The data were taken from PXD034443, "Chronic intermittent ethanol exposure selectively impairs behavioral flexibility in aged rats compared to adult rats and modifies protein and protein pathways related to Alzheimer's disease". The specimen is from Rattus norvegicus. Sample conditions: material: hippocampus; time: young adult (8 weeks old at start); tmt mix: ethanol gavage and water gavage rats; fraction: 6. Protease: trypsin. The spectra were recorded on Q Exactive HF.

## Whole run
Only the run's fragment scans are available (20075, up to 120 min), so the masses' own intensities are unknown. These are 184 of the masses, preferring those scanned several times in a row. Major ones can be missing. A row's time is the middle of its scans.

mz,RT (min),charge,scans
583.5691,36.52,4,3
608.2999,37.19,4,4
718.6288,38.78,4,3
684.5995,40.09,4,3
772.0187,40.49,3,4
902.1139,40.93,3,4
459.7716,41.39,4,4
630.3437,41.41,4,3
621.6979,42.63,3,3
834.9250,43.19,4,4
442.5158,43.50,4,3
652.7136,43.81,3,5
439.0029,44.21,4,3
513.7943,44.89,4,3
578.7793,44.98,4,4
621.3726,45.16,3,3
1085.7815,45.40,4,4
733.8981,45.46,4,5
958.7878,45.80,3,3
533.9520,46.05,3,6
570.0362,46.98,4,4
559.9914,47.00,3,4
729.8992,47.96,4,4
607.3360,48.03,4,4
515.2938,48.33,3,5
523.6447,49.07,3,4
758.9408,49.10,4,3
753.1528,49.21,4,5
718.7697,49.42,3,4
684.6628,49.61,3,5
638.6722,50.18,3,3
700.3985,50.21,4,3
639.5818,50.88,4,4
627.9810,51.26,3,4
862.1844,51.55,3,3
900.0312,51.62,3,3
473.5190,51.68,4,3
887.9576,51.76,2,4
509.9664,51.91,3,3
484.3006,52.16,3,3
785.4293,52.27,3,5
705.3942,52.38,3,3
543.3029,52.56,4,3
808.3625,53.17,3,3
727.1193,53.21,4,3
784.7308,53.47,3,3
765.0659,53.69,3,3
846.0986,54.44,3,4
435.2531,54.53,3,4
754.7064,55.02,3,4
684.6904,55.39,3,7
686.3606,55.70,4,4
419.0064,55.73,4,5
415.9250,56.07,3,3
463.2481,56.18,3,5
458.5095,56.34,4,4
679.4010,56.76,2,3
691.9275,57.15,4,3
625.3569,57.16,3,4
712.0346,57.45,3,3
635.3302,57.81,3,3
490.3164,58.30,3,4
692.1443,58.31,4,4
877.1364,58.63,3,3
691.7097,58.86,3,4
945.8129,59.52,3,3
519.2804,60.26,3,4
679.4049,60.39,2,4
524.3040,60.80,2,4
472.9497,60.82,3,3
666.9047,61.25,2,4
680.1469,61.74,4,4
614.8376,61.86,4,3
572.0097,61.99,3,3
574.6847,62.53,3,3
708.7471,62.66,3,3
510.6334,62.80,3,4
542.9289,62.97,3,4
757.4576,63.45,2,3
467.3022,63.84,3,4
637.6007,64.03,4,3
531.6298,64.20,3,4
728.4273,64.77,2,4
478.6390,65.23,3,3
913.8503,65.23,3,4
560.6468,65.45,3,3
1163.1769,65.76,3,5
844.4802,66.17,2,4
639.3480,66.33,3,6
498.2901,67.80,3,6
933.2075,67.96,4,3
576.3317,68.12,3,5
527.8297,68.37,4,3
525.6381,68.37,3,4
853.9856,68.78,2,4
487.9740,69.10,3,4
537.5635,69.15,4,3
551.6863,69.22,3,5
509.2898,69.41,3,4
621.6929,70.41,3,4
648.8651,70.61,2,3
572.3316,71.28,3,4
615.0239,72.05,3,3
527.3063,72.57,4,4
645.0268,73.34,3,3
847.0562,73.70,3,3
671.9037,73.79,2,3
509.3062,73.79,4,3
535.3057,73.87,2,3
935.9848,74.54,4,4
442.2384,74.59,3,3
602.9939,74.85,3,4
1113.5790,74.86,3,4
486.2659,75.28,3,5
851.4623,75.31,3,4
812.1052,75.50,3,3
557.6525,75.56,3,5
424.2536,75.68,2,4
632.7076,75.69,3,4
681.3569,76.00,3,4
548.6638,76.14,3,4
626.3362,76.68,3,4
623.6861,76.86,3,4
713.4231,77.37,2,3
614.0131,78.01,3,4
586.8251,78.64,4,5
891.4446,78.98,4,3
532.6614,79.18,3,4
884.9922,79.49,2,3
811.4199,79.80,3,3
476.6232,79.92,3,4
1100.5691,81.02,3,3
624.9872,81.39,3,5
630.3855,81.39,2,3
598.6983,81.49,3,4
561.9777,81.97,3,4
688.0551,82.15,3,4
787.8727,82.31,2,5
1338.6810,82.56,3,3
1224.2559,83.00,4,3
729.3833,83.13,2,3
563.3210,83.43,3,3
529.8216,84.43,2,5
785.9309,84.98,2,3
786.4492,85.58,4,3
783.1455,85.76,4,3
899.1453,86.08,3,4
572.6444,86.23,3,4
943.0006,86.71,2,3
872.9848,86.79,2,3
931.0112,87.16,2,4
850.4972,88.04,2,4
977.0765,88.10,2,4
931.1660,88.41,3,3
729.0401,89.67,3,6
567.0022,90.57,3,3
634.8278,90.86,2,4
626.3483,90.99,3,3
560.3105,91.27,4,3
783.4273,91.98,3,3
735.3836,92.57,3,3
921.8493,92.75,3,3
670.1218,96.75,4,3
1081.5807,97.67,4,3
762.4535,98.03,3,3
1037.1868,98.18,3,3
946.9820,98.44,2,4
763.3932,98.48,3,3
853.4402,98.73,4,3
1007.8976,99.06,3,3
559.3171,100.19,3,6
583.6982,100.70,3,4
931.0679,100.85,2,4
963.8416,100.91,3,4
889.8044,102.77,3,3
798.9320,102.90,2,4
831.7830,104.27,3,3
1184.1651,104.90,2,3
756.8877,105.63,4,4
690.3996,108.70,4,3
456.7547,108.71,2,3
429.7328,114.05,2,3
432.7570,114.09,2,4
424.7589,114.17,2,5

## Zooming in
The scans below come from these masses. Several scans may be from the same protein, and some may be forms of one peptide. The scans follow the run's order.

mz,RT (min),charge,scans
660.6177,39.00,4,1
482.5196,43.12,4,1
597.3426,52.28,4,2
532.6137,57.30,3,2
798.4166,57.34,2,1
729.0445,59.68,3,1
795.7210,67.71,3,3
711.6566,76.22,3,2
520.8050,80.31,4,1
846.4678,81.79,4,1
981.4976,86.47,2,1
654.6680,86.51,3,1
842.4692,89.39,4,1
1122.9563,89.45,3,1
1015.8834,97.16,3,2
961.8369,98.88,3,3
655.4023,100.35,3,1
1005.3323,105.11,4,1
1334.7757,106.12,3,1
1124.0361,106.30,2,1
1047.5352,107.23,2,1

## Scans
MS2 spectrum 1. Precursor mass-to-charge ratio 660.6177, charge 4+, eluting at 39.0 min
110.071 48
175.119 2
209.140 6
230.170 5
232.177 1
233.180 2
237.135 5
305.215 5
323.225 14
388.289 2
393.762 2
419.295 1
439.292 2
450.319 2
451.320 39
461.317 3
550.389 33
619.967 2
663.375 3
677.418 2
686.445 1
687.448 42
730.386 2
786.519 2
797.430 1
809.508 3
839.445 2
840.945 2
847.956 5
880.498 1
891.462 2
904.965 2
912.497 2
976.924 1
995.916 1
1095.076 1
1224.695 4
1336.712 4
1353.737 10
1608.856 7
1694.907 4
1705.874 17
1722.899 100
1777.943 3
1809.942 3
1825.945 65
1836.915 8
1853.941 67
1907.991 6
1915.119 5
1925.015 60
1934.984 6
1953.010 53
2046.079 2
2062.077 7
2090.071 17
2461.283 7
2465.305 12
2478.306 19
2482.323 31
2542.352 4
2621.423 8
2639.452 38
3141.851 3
Assignment: (tmtpro)-RPHRPFEEPTGNMVHVK(tmtpro) 99%
Protein: Transmembrane protein 240 (Tmem240, D3ZYD8)
Annotation: 110.071 immonium H | 209.140 int(VH-CO) | 237.135 int(VH) | 305.215 tag ion | 393.762 y4²⁺ | 451.320 y1 | 461.317 b1 | 550.389 y2 | 677.418 b3-H2O | 687.448 y3 | 730.386 b16³⁺ | 786.519 y4 | 1095.076 b16²⁺ | 1224.695 b7 | 1336.712 b8-NH3 | 1353.737 b8 | 1608.856 b11 | 1694.907 a12 | 1705.874 b12-NH3 | 1722.899 b12 | 1825.945 a13 | 1836.915 b13-NH3 | 1853.941 b13 | 1925.015 a14 | 1953.010 b14 | 2062.077 a15 | 2090.071 b15 | 2639.452 p

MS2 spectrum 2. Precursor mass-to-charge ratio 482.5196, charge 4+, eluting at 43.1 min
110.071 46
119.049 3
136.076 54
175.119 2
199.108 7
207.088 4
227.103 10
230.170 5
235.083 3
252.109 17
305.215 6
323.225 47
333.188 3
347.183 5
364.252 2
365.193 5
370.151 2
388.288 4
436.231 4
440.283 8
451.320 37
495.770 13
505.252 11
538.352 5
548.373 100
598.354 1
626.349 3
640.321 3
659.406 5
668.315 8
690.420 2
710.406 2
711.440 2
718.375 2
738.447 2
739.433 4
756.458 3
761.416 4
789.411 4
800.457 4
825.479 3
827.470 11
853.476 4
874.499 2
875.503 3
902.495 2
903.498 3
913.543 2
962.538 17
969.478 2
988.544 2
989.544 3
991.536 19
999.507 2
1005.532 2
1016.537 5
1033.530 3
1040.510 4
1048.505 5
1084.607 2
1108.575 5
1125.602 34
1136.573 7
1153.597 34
Assignment: (tmtpro)-HNLASYYPEPK(tmtpro) 98%
Protein: Malic enzyme (Me3, A0A0G2K4C6)
Annotation: 110.071 immonium H | 136.076 immonium Y | 199.108 int(PE-CO) | 227.103 int(PE) | 305.215 tag ion | 451.320 y1 | 495.770 b6²⁺ | 548.373 y2 | 659.406 y3-H2O | 756.458 y4-H2O | 827.470 b5 | 1125.602 a7 | 1136.573 b7-NH3 | 1153.597 b7

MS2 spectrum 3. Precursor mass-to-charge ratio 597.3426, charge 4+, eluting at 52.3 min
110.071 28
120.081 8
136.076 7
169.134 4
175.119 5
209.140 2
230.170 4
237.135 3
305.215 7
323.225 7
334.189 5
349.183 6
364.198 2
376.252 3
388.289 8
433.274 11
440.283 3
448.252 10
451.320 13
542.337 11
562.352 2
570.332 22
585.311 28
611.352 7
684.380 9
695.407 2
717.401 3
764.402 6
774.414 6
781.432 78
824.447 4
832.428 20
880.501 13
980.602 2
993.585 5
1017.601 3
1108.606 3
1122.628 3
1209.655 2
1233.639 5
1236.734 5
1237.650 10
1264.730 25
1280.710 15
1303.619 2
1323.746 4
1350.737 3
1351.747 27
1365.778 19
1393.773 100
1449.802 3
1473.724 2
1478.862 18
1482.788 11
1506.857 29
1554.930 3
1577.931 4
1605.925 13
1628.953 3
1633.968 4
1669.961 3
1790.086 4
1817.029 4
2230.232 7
Assignment: (tmtpro)-AGHFDK(tmtpro)EIVPVHVSSR 99%
Protein: Acetyl-CoA acetyltransferase, cytosolic (Acat2, Q5XI22)
Annotation: 110.071 immonium H | 120.081 immonium F | 175.119 y1 | 209.140 int(VH-CO) | 237.135 int(VH) | 305.215 tag ion | 334.189 int(PVH) | 349.183 y3 | 376.252 b1 | 433.274 b2 | 448.252 y4 | 542.337 a3 | 562.352 int(K(tmtpro)E) | 570.332 b3 | 585.311 y5 | 684.380 y6 | 695.407 int(FDK(tmtpro)) | 717.401 b4 | 764.402 y7-NH3 | 781.432 y7 | 824.447 int(FDK(tmtpro)E) | 832.428 b5 | 880.501 y8 | 993.585 y9 | 1122.628 y10 | 1236.734 a6 | 1264.730 b6 | 1365.778 a7 | 1393.773 b7 | 1478.862 a8 | 1506.857 b8 | 1554.930 y11 | 1577.931 a9 | 1605.925 b9 | 1669.961 y12 | 1817.029 y13

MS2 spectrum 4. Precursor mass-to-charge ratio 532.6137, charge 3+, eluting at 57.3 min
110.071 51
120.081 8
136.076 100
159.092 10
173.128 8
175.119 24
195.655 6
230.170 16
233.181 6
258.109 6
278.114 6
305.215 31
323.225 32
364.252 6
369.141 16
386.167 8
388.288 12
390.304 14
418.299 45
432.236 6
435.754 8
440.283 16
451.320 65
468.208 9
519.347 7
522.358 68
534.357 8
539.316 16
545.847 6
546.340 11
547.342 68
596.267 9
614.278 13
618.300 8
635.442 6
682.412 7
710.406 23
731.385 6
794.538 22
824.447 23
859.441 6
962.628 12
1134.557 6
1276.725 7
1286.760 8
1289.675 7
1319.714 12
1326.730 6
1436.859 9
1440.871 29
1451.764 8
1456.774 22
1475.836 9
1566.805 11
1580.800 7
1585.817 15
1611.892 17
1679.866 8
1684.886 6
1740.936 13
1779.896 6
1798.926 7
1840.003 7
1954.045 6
Assignment: QEQVEMESLAK(tmtpro) 99%
Protein: MICOS complex subunit MIC60 (Immt, A0A140TAG5)
Annotation: 258.109 b2 | 305.215 tag ion | 369.141 b3-NH3 | 386.167 b3 | 451.320 y1 | 468.208 b4-NH3 | 522.358 y2 | 596.267 b5-H2O | 614.278 b5 | 635.442 y3

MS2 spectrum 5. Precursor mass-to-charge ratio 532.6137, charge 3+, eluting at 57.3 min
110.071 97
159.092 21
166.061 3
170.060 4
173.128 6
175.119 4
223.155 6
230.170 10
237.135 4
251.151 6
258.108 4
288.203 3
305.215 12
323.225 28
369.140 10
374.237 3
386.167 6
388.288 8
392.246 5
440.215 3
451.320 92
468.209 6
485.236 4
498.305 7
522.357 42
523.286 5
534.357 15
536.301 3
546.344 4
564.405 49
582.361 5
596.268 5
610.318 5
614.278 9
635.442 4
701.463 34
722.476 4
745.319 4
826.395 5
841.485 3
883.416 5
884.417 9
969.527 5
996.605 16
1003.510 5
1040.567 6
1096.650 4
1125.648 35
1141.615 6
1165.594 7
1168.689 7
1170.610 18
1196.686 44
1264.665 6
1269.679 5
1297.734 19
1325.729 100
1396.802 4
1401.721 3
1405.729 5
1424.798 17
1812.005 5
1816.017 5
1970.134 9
Same precursor as scan 4 and at about the same time. The peaks in common include scan 4's b2, b3, b5, y1, y2 and y3.
Assignment: QEQVEMESLAK(tmtpro) 99%
Protein: MICOS complex subunit MIC60 (Immt, A0A140TAG5)
Annotation: 258.108 b2 | 305.215 tag ion | 369.140 b3-NH3 | 386.167 b3 | 451.320 y1 | 468.209 b4-NH3 | 485.236 b4 | 522.357 y2 | 596.268 b5-H2O | 614.278 b5 | 635.442 y3 | 722.476 y4 | 745.319 b6

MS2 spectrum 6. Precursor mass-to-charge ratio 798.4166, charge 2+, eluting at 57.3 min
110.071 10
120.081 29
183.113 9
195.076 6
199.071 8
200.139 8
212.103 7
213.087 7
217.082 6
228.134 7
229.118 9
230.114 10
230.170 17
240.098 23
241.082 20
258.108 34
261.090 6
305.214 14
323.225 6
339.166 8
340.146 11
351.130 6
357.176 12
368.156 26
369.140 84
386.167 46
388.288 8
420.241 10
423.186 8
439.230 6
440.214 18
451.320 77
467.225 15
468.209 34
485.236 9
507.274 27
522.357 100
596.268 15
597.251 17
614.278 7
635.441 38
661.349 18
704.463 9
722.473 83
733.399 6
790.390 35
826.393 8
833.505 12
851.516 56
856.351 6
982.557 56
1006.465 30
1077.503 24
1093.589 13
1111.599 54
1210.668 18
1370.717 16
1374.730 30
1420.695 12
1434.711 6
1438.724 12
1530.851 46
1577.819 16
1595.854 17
The same neutral mass as scan 4, at another charge and at about the same time. Recurring here: scan 4's b2, b3, b5, y1, y2 and y3.
Assignment: QEQVEMESLAK(tmtpro) 99%
Protein: MICOS complex subunit MIC60 (Immt, A0A140TAG5)
Annotation: 199.071 int(ES-H2O) | 200.139 int(QV-CO) | 217.082 int(ES) | 228.134 int(QV) | 229.118 int(VE) | 230.114 a2 | 240.098 b2-H2O | 241.082 b2-NH3 | 258.108 b2 | 261.090 int(EM) | 305.214 tag ion | 339.166 int(EQV-H2O) | 357.176 int(EQV) | 368.156 b3-H2O | 369.140 b3-NH3 | 386.167 b3 | 451.320 y1 | 467.225 b4-H2O | 468.209 b4-NH3 | 485.236 b4 | 522.357 y2 | 596.268 b5-H2O | 597.251 b5-NH3 | 614.278 b5 | 635.441 y3 | 661.349 y9-NH3²⁺ | 704.463 y4-H2O | 722.473 y4 | 833.505 y5-H2O | 851.516 y5 | 856.351 b7-H2O | 982.557 y6 | 1093.589 y7-H2O | 1111.599 y7 | 1210.668 y8

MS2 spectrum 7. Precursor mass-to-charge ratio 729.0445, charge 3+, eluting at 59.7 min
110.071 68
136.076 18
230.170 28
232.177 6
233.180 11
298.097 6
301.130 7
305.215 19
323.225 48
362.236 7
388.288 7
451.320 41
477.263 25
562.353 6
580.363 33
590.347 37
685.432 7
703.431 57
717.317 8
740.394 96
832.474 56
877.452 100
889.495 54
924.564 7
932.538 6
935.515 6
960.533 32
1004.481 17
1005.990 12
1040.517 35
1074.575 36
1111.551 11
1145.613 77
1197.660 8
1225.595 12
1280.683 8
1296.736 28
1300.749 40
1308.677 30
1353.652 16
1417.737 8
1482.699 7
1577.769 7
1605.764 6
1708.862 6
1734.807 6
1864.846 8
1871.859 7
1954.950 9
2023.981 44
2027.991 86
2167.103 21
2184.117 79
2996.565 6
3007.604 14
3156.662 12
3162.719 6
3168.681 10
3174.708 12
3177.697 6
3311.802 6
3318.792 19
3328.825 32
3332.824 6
Assignment: (tmtpro)-GDLLEGANAYHC(cam)EK(tmtpro) 99%
Protein: ubiquitinyl hydrolase 1 (Usp9x, A0A0G2K2C7)
Annotation: 110.071 immonium H | 136.076 immonium Y | 298.097 int(HC(cam)) | 301.130 int(YH) | 305.215 tag ion | 362.236 b1 | 451.320 y1 | 477.263 b2 | 562.353 a3 | 580.363 y2 | 590.347 b3 | 703.431 b4 | 740.394 y3 | 832.474 b5 | 877.452 y4 | 889.495 b6 | 932.538 a7 | 960.533 b7 | 1040.517 y5 | 1074.575 b8 | 1111.551 y6 | 1145.613 b9 | 1225.595 y7 | 1280.683 a10 | 1308.677 b10 | 1353.652 y9 | 1482.699 y10 | 1577.769 y11-H2O | 1605.764 b12 | 1708.862 y12 | 1734.807 b13

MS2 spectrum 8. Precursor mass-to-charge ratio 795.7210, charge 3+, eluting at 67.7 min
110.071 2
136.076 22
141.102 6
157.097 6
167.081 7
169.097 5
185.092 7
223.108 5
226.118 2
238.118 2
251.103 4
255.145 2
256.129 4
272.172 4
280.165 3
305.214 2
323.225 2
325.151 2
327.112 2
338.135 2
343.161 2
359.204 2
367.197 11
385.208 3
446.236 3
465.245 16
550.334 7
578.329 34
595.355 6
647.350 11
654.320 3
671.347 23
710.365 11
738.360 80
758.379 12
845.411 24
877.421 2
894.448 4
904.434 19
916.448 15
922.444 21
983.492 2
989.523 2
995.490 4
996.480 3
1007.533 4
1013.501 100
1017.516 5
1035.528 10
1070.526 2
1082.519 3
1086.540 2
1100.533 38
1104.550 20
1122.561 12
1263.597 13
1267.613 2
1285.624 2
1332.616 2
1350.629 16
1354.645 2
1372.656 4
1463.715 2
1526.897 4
Assignment: (tmtpro)-C(cam)IC(cam)PSLSYSPASSPQSSPR 99%
Protein: Calcium/calmodulin-dependent protein kinase kinase 2 (Camkk2, O88831)
Annotation: 136.076 immonium Y | 141.102 int(PA-CO) | 157.097 int(PS-CO) | 167.081 int(PS-H2O) | 169.097 int(PA) | 185.092 int(PS) | 223.108 int(SY-CO) | 226.118 int(PQ) | 238.118 int(SPA-H2O) | 251.103 int(SY) | 255.145 y2-NH3 | 256.129 int(SPA) | 272.172 y2 | 305.214 tag ion | 338.135 int(SYS) | 343.161 int(SPAS) | 359.204 y3 | 385.208 int(PSLS) | 446.236 y4 | 465.245 b1 | 550.334 a2 | 578.329 b2 | 654.320 y6-NH3 | 671.347 y6 | 710.365 a3 | 738.360 b3 | 758.379 y7 | 845.411 y8 | 894.448 a5 | 916.448 y9 | 922.444 b5 | 995.490 y10-H2O | 996.480 y10-NH3 | 1007.533 a6 | 1013.501 y10 | 1017.516 b6-H2O | 1035.528 b6 | 1082.519 y11-H2O | 1100.533 y11 | 1104.550 b7-H2O | 1122.561 b7 | 1263.597 y12 | 1267.613 b8-H2O | 1285.624 b8 | 1332.616 y13-H2O | 1350.629 y13 | 1354.645 b9-H2O | 1372.656 b9 | 1463.715 y14

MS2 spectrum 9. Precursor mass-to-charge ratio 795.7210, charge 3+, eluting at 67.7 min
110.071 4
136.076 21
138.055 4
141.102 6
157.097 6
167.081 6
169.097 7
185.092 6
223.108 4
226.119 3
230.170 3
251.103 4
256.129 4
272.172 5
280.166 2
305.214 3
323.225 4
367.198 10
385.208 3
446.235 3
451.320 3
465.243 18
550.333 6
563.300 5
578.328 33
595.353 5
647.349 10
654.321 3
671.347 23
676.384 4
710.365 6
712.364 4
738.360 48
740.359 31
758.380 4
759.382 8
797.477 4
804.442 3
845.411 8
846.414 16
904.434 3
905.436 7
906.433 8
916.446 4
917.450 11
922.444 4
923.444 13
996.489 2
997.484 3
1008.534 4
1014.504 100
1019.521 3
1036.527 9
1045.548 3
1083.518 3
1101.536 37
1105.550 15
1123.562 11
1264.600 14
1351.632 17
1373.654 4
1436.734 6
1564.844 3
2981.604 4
Same precursor as scan 8 and at about the same time. The peaks in common include scan 8's b3, b5, y2, y4, y6, y7, y8 and y9.
Assignment: (tmtpro)-C(cam)IC(cam)PSLSYSPASSPQSSPR 99%
Protein: Calcium/calmodulin-dependent protein kinase kinase 2 (Camkk2, O88831)
Annotation: 136.076 immonium Y | 256.129 int(SPA) | 272.172 y2 | 305.214 tag ion | 385.208 int(PSLS) | 446.235 y4 | 465.243 b1 | 550.333 a2 | 578.328 b2 | 654.321 y6-NH3 | 671.347 y6 | 710.365 a3 | 738.360 b3 | 758.380 y7 | 845.411 y8 | 916.446 y9 | 922.444 b5

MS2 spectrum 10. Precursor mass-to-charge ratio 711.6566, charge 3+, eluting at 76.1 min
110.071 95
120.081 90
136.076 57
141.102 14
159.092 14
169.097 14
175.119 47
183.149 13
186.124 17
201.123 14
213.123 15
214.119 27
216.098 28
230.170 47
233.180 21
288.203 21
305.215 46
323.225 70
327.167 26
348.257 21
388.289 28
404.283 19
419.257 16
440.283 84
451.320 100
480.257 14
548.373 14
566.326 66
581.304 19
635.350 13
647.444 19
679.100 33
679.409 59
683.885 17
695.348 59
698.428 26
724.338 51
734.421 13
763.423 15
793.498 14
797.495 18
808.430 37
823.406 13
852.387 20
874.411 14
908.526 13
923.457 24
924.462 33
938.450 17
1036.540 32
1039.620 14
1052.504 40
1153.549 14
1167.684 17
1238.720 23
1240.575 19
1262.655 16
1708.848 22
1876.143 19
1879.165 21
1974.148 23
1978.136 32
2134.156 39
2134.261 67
Assignment: SQEQM(ox)DNFTLDINTAYAR 90%
Protein: MICOS complex subunit MIC60 (Immt, A0A140TAG5)
Annotation: 120.081 immonium F | 136.076 immonium Y | 175.119 y1 | 216.098 b2 | 480.257 y4 | 581.304 y5 | 695.348 y6 | 808.430 y7 | 923.457 y8 | 1036.540 y9

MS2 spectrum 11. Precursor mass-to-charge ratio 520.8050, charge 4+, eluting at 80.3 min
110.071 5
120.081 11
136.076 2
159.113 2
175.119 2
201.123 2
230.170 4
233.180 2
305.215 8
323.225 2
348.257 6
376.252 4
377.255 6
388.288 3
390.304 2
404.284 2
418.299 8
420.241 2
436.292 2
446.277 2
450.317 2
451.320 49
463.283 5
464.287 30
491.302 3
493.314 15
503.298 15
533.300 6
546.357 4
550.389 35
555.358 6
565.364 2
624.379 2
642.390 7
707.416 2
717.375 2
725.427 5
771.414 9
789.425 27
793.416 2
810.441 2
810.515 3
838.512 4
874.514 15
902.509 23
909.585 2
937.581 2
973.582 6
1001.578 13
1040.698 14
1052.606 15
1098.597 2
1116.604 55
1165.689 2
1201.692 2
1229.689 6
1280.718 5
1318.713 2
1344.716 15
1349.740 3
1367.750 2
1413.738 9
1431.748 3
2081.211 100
Assignment: (tmtpro)-LHSM(ox)IVDLDSVVK(tmtpro) 99%
Protein: MICOS complex subunit MIC60 (Immt, A0A140TAG5)
Annotation: 110.071 immonium H | 305.215 tag ion | 390.304 a1 | 418.299 b1 | 451.320 y1 | 550.389 y2 | 555.358 b2 | 624.379 b3-H2O | 642.390 b3 | 725.427 b4-CH4SO | 771.414 b4-H2O | 789.425 b4 | 838.512 b5-CH4SO | 874.514 a5 | 902.509 b5 | 937.581 b6-CH4SO | 973.582 a6 | 1001.578 b6 | 1052.606 b7-CH4SO | 1098.597 b7-H2O | 1116.604 b7 | 1165.689 b8-CH4SO | 1201.692 a8 | 1229.689 b8 | 1280.718 b9-CH4SO | 1344.716 b9 | 1367.750 b10-CH4SO | 1413.738 b10-H2O | 1431.748 b10

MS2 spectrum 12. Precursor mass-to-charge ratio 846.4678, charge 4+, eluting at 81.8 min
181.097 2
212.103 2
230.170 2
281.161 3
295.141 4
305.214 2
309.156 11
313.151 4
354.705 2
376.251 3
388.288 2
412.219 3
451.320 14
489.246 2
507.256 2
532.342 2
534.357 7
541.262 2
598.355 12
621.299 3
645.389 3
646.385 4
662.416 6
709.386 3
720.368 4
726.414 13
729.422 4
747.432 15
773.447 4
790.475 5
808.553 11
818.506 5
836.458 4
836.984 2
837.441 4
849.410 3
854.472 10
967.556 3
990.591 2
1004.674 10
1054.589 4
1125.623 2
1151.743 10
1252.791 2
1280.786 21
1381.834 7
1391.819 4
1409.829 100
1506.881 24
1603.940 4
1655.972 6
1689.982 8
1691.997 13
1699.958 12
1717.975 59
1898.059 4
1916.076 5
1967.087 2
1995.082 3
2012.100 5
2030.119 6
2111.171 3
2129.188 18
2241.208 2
Assignment: (tmtpro)-AK(tmtpro)PVFEEPPNPTNVEASLQQM(ox)K(tmtpro) 99%
Protein: Tropomodulin-2 (Tmod2, P70566)
Annotation: 212.103 int(PN) | 295.141 int(NPT-H2O) | 305.214 tag ion | 309.156 int(PPN) | 313.151 int(NPT) | 376.251 b1 | 412.219 int(PTNV) | 451.320 y1 | 507.256 int(PPNPT) | 534.357 y2-CH4SO | 541.262 int(PTNVE) | 598.355 y2 | 621.299 int(PPNPTN) | 662.416 y3-CH4SO | 709.386 y3-NH3 | 726.414 y3 | 790.475 y4-CH4SO | 808.553 b2 | 836.458 y4-H2O | 837.441 y4-NH3 | 854.472 y4 | 967.556 y5 | 990.591 y6-CH4SO | 1004.674 b4 | 1054.589 y6 | 1125.623 y7 | 1151.743 b5 | 1252.791 a6 | 1280.786 b6 | 1381.834 a7 | 1391.819 b7-H2O | 1409.829 b7 | 1506.881 b8 | 1603.940 b9 | 1689.982 a10 | 1699.958 b10-H2O | 1717.975 b10 | 1898.059 b12-H2O | 1916.076 b12 | 2012.100 b13-H2O | 2030.119 b13 | 2111.171 b14-H2O | 2129.188 b14 | 2241.208 b15-NH3

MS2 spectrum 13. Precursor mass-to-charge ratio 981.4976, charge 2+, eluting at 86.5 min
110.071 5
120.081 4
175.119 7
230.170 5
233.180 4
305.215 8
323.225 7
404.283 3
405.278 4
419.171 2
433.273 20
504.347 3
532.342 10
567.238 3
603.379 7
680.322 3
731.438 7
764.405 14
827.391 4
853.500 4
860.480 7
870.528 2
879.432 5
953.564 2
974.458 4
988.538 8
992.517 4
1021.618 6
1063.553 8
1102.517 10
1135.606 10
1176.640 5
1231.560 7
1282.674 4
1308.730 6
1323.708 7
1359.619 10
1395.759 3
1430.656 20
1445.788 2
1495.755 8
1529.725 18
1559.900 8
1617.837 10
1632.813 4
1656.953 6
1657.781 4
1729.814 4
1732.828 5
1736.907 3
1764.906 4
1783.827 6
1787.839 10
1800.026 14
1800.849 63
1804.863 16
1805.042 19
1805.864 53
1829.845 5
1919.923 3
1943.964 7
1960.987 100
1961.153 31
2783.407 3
Assignment: (tmtpro)-QVAQEQFFLMC(cam)TR 99%
Protein: ubiquitinyl hydrolase 1 (Usp9x, A0A0G2K2C7)
Annotation: 120.081 immonium F | 175.119 y1 | 305.215 tag ion | 405.278 a1 | 419.171 y3-NH3 | 433.273 b1 | 504.347 a2 | 532.342 b2 | 567.238 y4 | 603.379 b3 | 680.322 y5 | 731.438 b4 | 827.391 y6 | 860.480 b5 | 974.458 y7 | 988.538 b6 | 1102.517 y8 | 1135.606 b7 | 1231.560 y9 | 1282.674 b8 | 1359.619 y10 | 1395.759 b9 | 1430.656 y11 | 1529.725 y12

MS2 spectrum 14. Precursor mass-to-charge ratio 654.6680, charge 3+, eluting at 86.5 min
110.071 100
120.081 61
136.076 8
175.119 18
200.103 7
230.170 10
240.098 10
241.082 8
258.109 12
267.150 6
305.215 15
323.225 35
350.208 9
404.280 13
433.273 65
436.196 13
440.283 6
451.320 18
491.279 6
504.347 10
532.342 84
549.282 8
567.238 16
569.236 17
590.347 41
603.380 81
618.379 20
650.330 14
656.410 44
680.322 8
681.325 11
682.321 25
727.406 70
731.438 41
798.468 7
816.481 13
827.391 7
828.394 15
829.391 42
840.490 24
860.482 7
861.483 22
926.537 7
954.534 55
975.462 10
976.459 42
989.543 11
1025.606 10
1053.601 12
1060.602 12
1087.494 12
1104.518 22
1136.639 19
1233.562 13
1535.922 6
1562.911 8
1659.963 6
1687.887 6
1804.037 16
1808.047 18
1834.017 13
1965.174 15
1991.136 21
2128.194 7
Same neutral mass as scan 13, at another charge and at about the same time. The peaks in common include scan 13's b2, b3, b4, b5, y1, y4, y5 and y6.
Assignment: (tmtpro)-QVAQEQFFLMC(cam)TR 99%
Protein: ubiquitinyl hydrolase 1 (Usp9x, A0A0G2K2C7)
Annotation: 120.081 immonium F | 175.119 y1 | 305.215 tag ion | 433.273 b1 | 436.196 y3 | 504.347 a2 | 532.342 b2 | 567.238 y4 | 603.380 b3 | 680.322 y5 | 731.438 b4 | 827.391 y6 | 860.482 b5

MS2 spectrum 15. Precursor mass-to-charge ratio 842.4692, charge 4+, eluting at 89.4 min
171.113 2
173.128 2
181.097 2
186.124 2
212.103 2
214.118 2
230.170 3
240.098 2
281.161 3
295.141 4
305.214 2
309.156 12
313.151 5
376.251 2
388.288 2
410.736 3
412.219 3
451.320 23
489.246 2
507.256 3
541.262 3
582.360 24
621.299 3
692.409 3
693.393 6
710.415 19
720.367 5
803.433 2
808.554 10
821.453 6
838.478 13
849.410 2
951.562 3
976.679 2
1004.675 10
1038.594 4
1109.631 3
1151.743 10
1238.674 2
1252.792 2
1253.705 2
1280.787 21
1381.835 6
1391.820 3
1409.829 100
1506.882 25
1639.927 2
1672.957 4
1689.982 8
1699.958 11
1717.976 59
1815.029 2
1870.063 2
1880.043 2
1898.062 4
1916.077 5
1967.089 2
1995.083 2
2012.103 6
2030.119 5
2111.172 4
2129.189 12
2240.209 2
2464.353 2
Compared with scan 12, this peptide measures about 15.99 Da lighter. Recurring here: that scan's b6, b7, b8, b10, b12, b13, b14 and y1. Shifted by that mass: that scan's y2 to 582.360, y3 to 710.415, y4 to 838.478, y5 to 951.562, y6 to 1038.594.
Assignment: (tmtpro)-AK(tmtpro)PVFEEPPNPTNVEASLQQMK(tmtpro) 99%
Protein: Tropomodulin-2 (Tmod2, P70566)
Annotation: 186.124 int(NV-CO) | 212.103 int(PN) | 214.118 int(NV) | 295.141 int(NPT-H2O) | 305.214 tag ion | 309.156 int(PPN) | 313.151 int(NPT) | 376.251 b1 | 412.219 int(PTNV) | 451.320 y1 | 507.256 int(PPNPT) | 541.262 int(PTNVE) | 582.360 y2 | 621.299 int(PPNPTN) | 692.409 y3-H2O | 693.393 y3-NH3 | 710.415 y3 | 808.554 b2 | 821.453 y4-NH3 | 838.478 y4 | 951.562 y5 | 976.679 a4 | 1004.675 b4 | 1038.594 y6 | 1109.631 y7 | 1151.743 b5 | 1238.674 y8 | 1252.792 a6 | 1280.787 b6 | 1381.835 a7 | 1391.820 b7-H2O | 1409.829 b7 | 1506.882 b8 | 1689.982 a10 | 1699.958 b10-H2O | 1717.976 b10 | 1815.029 b11 | 1898.062 b12-H2O | 1916.077 b12 | 2012.103 b13-H2O | 2030.119 b13 | 2111.172 b14-H2O | 2129.189 b14 | 2240.209 b15-H2O

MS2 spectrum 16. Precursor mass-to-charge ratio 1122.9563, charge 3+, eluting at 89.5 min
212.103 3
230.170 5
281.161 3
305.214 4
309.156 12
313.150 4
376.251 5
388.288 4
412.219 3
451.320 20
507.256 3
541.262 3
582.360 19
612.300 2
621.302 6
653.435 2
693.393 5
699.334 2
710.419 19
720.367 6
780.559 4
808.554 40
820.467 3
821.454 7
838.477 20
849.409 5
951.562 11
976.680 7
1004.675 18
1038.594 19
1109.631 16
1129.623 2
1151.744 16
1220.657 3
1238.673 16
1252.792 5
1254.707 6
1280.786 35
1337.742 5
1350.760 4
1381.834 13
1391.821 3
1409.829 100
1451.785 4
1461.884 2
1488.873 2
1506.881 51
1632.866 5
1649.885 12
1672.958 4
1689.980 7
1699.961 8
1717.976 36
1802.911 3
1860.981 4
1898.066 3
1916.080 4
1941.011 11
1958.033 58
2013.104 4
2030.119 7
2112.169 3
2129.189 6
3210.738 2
The same neutral mass as scan 15, in a different charge state and at about the same time. Shared peaks include that scan's y1, y2, y3, y4, y5, y6, y7 and y8.
Assignment: (tmtpro)-AK(tmtpro)PVFEEPPNPTNVEASLQQMK(tmtpro) 99%
Protein: Tropomodulin-2 (Tmod2, P70566)
Annotation: 212.103 int(PN) | 305.214 tag ion | 309.156 int(PPN) | 313.150 int(NPT) | 376.251 b1 | 412.219 int(PTNV) | 451.320 y1 | 507.256 int(PPNPT) | 541.262 int(PTNVE) | 582.360 y2 | 612.300 int(PTNVEA) | 621.302 int(PPNPTN) | 693.393 y3-NH3 | 699.334 int(PVFEEP) | 710.419 y3 | 780.559 a2 | 808.554 b2 | 820.467 y4-H2O | 821.454 y4-NH3 | 838.477 y4 | 951.562 y5 | 976.680 a4 | 1004.675 b4 | 1038.594 y6 | 1109.631 y7 | 1129.623 b15²⁺ | 1151.744 b5 | 1220.657 y8-H2O | 1238.673 y8 | 1252.792 a6 | 1280.786 b6 | 1337.742 y9 | 1381.834 a7 | 1391.821 b7-H2O | 1409.829 b7 | 1451.785 y10 | 1488.873 b8-H2O | 1506.881 b8 | 1632.866 y12-NH3 | 1649.885 y12 | 1689.980 a10 | 1699.961 b10-H2O | 1717.976 b10 | 1860.981 y14 | 1898.066 b12-H2O | 1916.080 b12 | 1941.011 y15-NH3 | 1958.033 y15 | 2013.104 b13-NH3 | 2030.119 b13 | 2112.169 b14-NH3 | 2129.189 b14

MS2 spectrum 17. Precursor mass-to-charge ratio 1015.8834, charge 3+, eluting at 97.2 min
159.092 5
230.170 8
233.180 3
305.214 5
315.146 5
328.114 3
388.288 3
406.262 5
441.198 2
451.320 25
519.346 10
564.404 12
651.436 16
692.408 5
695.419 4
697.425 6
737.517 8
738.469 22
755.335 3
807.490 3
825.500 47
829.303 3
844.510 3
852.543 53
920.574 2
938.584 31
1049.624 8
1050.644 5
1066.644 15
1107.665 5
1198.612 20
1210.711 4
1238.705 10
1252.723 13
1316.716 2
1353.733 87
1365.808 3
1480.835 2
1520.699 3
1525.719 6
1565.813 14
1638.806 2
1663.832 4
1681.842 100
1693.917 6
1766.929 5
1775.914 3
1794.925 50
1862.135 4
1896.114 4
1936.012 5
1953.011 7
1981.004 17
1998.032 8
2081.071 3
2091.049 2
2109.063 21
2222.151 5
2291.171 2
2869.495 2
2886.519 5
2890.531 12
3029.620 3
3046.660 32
Assignment: (tmtpro)-K(tmtpro)DPTGMDPDDIWQLSSSLK(tmtpro) 99%
Protein: Signal peptidase complex subunit 2 (Spcs2, D3ZD11)
Annotation: 159.092 immonium W | 305.214 tag ion | 315.146 int(WQ) | 328.114 int(DPD) | 441.198 int(PDDI) | 451.320 y1 | 564.404 y2 | 651.436 y3 | 737.517 b1 | 738.469 y4 | 755.335 int(PDDIWQ) | 807.490 y5-H2O | 825.500 y5 | 852.543 b2 | 920.574 y6-H2O | 938.584 y6 | 1049.624 y7-NH3 | 1050.644 b4 | 1066.644 y7 | 1107.665 b5 | 1210.711 a6 | 1238.705 b6 | 1252.723 y8 | 1353.733 b7 | 1365.808 y9 | 1480.835 y10 | 1565.813 b9 | 1775.914 b11-H2O | 2091.049 b13-NH3 | 2291.171 b15-NH3

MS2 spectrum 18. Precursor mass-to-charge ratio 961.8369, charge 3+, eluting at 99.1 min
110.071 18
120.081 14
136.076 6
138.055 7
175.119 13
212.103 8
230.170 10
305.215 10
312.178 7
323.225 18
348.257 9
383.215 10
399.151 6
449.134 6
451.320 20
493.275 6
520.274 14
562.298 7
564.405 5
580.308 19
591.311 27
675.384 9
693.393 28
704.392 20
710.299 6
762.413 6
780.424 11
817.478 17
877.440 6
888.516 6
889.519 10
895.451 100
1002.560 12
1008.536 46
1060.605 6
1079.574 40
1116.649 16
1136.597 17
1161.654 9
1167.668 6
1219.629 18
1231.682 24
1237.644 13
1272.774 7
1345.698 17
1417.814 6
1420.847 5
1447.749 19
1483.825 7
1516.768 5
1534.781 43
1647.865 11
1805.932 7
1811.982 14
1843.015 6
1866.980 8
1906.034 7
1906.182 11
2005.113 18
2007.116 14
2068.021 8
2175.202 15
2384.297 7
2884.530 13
Assignment: (tmtpro)-GMSISDLAGTLSTDDLNALIAHAHR 99%
Protein: MICOS complex subunit MIC60 (Immt, A0A140TAG5)
Annotation: 110.071 immonium H | 175.119 y1 | 305.215 tag ion | 312.178 y2 | 383.215 y3 | 493.275 b2 | 520.274 y4 | 562.298 b3-H2O | 580.308 b3 | 591.311 y5 | 675.384 b4-H2O | 693.393 b4 | 704.392 y6 | 762.413 b5-H2O | 780.424 b5 | 817.478 y7 | 877.440 b6-H2O | 888.516 y8 | 895.451 b6 | 1002.560 y9 | 1008.536 b7 | 1079.574 b8 | 1136.597 b9 | 1219.629 b10-H2O | 1237.644 b10 | 1345.698 y12

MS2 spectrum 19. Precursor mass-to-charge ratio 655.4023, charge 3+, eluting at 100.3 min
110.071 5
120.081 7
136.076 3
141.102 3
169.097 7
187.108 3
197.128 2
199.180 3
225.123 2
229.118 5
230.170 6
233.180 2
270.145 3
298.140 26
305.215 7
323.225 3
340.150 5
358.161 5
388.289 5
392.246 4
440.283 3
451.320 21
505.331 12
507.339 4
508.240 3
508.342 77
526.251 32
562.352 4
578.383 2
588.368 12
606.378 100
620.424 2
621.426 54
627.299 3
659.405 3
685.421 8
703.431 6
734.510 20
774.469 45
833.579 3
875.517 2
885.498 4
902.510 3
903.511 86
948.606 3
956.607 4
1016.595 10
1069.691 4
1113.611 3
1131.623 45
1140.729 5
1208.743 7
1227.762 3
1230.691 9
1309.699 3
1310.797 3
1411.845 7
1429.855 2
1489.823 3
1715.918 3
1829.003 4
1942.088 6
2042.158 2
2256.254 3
Assignment: (tmtpro)-SITPAEIDVIIGK(tmtpro) 99%
Protein: Profilin-2 (Pfn2, Q9EPC6)
Annotation: 141.102 int(PA-CO) | 169.097 int(PA) | 229.118 int(ID) | 270.145 int(TPA) | 298.140 int(PAE) | 305.215 tag ion | 340.150 int(EID-H2O) | 358.161 int(EID) | 392.246 b1 | 451.320 y1 | 505.331 b2 | 508.342 y2 | 526.251 int(PAEID) | 578.383 a3 | 588.368 b3-H2O | 606.378 b3 | 621.426 y3 | 685.421 b4-H2O | 703.431 b4 | 734.510 y4 | 774.469 b5 | 833.579 y5 | 875.517 a6 | 885.498 b6-H2O | 903.511 b6 | 948.606 y6 | 1016.595 b7 | 1113.611 b8-H2O | 1131.623 b8 | 1230.691 b9

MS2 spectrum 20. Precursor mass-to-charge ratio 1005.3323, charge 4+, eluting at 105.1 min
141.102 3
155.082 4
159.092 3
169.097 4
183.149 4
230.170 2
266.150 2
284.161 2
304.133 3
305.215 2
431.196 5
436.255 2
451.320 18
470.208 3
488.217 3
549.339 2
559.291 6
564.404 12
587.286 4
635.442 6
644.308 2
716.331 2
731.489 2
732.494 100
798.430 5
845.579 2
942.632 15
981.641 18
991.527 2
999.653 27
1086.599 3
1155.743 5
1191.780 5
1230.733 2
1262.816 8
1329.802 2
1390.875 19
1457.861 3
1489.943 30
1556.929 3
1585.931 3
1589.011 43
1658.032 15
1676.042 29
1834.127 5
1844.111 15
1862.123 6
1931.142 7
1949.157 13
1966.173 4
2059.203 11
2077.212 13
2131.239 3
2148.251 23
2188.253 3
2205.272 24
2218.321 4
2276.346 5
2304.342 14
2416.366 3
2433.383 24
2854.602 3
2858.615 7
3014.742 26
Assignment: (tmtpro)-MLK(tmtpro)PLAQVVSWSQAGVEPSVM(ox)GVGPIPAIK(tmtpro) 99%
Protein: Acetyl-CoA acetyltransferase, cytosolic (Acat2, Q5XI22)
Annotation: 141.102 int(PA-CO) | 155.082 int(GP) | 159.092 immonium W | 169.097 int(PA) | 266.150 int(PSV-H2O) | 284.161 int(PSV) | 304.133 int(VM(ox)G) | 305.215 tag ion | 431.196 int(PSVM(ox)) | 436.255 b1 | 451.320 y1 | 488.217 int(PSVM(ox)G) | 549.339 b2 | 564.404 y2 | 587.286 int(PSVM(ox)GV) | 635.442 y3 | 732.494 y4 | 845.579 y5 | 942.632 y6 | 981.641 b3 | 999.653 y7 | 1155.743 y9 | 1191.780 b5 | 1262.816 b6 | 1390.875 b7 | 1489.943 b8 | 1585.931 y13 | 1589.011 b9 | 1658.032 b10-H2O | 1676.042 b10 | 1834.127 a11 | 1844.111 b11-H2O | 1862.123 b11 | 1931.142 b12-H2O | 1949.157 b12 | 2059.203 b13-H2O | 2077.212 b13 | 2131.239 b14-NH3 | 2148.251 b14 | 2188.253 b15-NH3 | 2205.272 b15 | 2276.346 a16 | 2304.342 b16 | 2416.366 b17-NH3 | 2433.383 b17

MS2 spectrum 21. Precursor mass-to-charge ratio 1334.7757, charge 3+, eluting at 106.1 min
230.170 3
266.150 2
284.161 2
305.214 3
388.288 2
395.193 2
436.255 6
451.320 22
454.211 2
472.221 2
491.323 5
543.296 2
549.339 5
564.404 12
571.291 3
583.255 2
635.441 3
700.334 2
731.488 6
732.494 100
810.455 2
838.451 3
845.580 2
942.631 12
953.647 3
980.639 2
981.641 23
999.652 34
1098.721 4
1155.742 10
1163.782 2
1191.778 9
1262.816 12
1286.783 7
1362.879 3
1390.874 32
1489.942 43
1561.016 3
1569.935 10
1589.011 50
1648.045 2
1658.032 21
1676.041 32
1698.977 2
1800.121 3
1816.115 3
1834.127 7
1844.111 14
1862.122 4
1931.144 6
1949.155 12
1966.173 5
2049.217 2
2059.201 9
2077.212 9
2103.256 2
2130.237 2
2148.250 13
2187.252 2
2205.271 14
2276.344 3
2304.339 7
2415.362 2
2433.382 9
Relative to scan 20, the neutral mass is about 15.99 Da lighter. The peaks in common include scan 20's y1, y2, y3, y4, y5, y6, y7 and y9. Shifted by that mass: that scan's y13 to 1569.935.
Assignment: (tmtpro)-MLK(tmtpro)PLAQVVSWSQAGVEPSVMGVGPIPAIK(tmtpro) 99%
Protein: Acetyl-CoA acetyltransferase, cytosolic (Acat2, Q5XI22)
Annotation: 266.150 int(PSV-H2O) | 284.161 int(PSV) | 305.214 tag ion | 436.255 b1 | 451.320 y1 | 472.221 int(PSVMG) | 491.323 b3²⁺ | 549.339 b2 | 564.404 y2 | 571.291 int(PSVMGV) | 635.441 y3 | 732.494 y4 | 845.580 y5 | 942.631 y6 | 953.647 a3 | 981.641 b3 | 999.652 y7 | 1098.721 y8 | 1155.742 y9 | 1163.782 a5 | 1191.778 b5 | 1262.816 b6 | 1286.783 y10 | 1362.879 a7 | 1390.874 b7 | 1489.942 b8 | 1561.016 a9 | 1569.935 y13 | 1589.011 b9 | 1648.045 a10 | 1658.032 b10-H2O | 1676.041 b10 | 1698.977 y14 | 1834.127 a11 | 1844.111 b11-H2O | 1862.122 b11 | 1931.144 b12-H2O | 1949.155 b12 | 2049.217 a13 | 2059.201 b13-H2O | 2077.212 b13 | 2130.237 b14-H2O | 2148.250 b14 | 2187.252 b15-H2O | 2205.271 b15 | 2276.344 a16 | 2304.339 b16 | 2415.362 b17-H2O | 2433.382 b17

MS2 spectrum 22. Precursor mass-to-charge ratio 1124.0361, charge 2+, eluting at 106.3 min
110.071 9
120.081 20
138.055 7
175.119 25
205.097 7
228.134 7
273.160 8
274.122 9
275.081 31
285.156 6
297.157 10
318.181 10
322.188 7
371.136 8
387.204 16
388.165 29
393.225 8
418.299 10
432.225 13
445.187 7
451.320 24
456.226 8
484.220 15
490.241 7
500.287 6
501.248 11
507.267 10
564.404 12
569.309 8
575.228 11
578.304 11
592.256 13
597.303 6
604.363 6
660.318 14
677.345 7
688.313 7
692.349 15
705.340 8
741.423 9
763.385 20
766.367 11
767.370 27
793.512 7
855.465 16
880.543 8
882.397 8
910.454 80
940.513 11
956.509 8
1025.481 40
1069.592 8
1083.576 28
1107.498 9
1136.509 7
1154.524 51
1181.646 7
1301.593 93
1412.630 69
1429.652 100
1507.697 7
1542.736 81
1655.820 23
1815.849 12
Assignment: FGINC(cam)LIQFEDFANANAFR 99%
Protein: Malic enzyme (Me3, A0A0G2K4C6)
Annotation: 120.081 immonium F | 175.119 y1 | 205.097 b2 | 228.134 int(IN) | 274.122 int(C(cam)L) | 275.081 int(NC(cam)) | 285.156 int(GIN) | 318.181 b3 | 322.188 y2 | 387.204 int(C(cam)LI) | 388.165 int(INC(cam)) | 393.225 y3 | 432.225 b4 | 445.187 int(GINC(cam)) | 490.241 y4-NH3 | 501.248 int(INC(cam)L) | 507.267 y4 | 575.228 b5-NH3 | 578.304 y5 | 592.256 b5 | 677.345 a6 | 688.313 b6-NH3 | 692.349 y6 | 705.340 b6 | 763.385 y7 | 910.454 y8 | 1025.481 y9 | 1136.509 y10-H2O | 1154.524 y10 | 1301.593 y11 | 1412.630 y12-NH3 | 1429.652 y12 | 1542.736 y13 | 1655.820 y14 | 1815.849 y15

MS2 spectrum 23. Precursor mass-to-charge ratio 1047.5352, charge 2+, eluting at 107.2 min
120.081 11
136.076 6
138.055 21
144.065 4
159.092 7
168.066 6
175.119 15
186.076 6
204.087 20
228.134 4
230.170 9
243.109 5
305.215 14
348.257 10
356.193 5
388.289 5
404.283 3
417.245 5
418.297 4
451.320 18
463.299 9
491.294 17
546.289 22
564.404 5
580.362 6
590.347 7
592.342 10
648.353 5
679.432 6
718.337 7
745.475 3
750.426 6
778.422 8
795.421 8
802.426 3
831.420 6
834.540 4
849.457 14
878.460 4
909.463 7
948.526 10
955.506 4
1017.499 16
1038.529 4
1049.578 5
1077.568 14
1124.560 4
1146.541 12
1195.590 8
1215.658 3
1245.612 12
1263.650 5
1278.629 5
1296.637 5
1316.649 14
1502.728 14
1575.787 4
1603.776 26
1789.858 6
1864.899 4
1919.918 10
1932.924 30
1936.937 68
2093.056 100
Assignment: (tmtpro)-WTWAVEWLGDELER 99%
Protein: ubiquitinyl hydrolase 1 (Usp9x, A0A0G2K2C7)
Annotation: 159.092 immonium W | 175.119 y1 | 305.215 tag ion | 417.245 y3 | 463.299 a1 | 491.294 b1 | 546.289 y4 | 592.342 b2 | 718.337 y6 | 750.426 a3 | 778.422 b3 | 831.420 y7 | 849.457 b4 | 948.526 b5 | 1017.499 y8 | 1038.529 p-H2O²⁺ | 1049.578 a6 | 1077.568 b6 | 1146.541 y9 | 1245.612 y10 | 1263.650 b7 | 1316.649 y11 | 1502.728 y12 | 1603.776 y13

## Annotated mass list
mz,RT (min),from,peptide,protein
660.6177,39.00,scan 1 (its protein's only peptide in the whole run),(tmtpro)-RPHRPFEEPTGNMVHVK(tmtpro),Tmem240 (rests on one peptide)
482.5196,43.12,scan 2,(tmtpro)-HNLASYYPEPK(tmtpro),Me3
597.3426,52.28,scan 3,(tmtpro)-AGHFDK(tmtpro)EIVPVHVSSR,Acat2
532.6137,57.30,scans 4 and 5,QEQVEMESLAK(tmtpro),Immt
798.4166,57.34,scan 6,QEQVEMESLAK(tmtpro),Immt
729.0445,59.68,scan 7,(tmtpro)-GDLLEGANAYHC(cam)EK(tmtpro),Usp9x
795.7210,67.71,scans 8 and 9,(tmtpro)-C(cam)IC(cam)PSLSYSPASSPQSSPR,Camkk2
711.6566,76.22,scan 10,SQEQM(ox)DNFTLDINTAYAR,Immt
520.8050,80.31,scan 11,(tmtpro)-LHSM(ox)IVDLDSVVK(tmtpro),Immt
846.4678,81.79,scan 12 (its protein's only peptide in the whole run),(tmtpro)-AK(tmtpro)PVFEEPPNPTNVEASLQQM(ox)K(tmtpro),Tmod2 (rests on one peptide)
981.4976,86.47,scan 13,(tmtpro)-QVAQEQFFLMC(cam)TR,Usp9x
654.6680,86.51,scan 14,(tmtpro)-QVAQEQFFLMC(cam)TR,Usp9x
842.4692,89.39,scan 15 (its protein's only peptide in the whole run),(tmtpro)-AK(tmtpro)PVFEEPPNPTNVEASLQQMK(tmtpro),Tmod2 (rests on one peptide)
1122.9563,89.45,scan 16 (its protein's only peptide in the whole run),(tmtpro)-AK(tmtpro)PVFEEPPNPTNVEASLQQMK(tmtpro),Tmod2 (rests on one peptide)
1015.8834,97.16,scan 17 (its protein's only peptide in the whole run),(tmtpro)-K(tmtpro)DPTGMDPDDIWQLSSSLK(tmtpro),Spcs2 (rests on one peptide)
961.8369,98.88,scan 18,(tmtpro)-GMSISDLAGTLSTDDLNALIAHAHR,Immt
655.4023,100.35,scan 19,(tmtpro)-SITPAEIDVIIGK(tmtpro),Pfn2
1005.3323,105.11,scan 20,(tmtpro)-MLK(tmtpro)PLAQVVSWSQAGVEPSVM(ox)GVGPIPAIK(tmtpro),Acat2
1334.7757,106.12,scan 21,(tmtpro)-MLK(tmtpro)PLAQVVSWSQAGVEPSVMGVGPIPAIK(tmtpro),Acat2
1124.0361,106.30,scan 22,FGINC(cam)LIQFEDFANANAFR,Me3
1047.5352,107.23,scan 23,(tmtpro)-WTWAVEWLGDELER,Usp9x

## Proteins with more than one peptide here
- Scans 2 and 22: 2 peptides of Malic enzyme (Me3, A0A0G2K4C6). These scans cover residues 325-343 and 613-623 of its 658 residues.
- Scans 3, 20 and 21: 2 peptides of Acetyl-CoA acetyltransferase, cytosolic (Acat2, Q5XI22). These scans cover residues 195-210 and 273-302 of its 397 residues.
- Scans 4, 5, 6, 10, 11 and 18: 4 peptides of MICOS complex subunit MIC60 (Immt, A0A140TAG5). These scans cover residues 207-217, 326-338, 381-405 and 523-540 of its 753 residues.
- Scans 7, 13, 14 and 23: 3 peptides of ubiquitinyl hydrolase 1 (Usp9x, A0A0G2K2C7). These scans cover residues 1335-1347, 1765-1778 and 2420-2433 of its 2559 residues.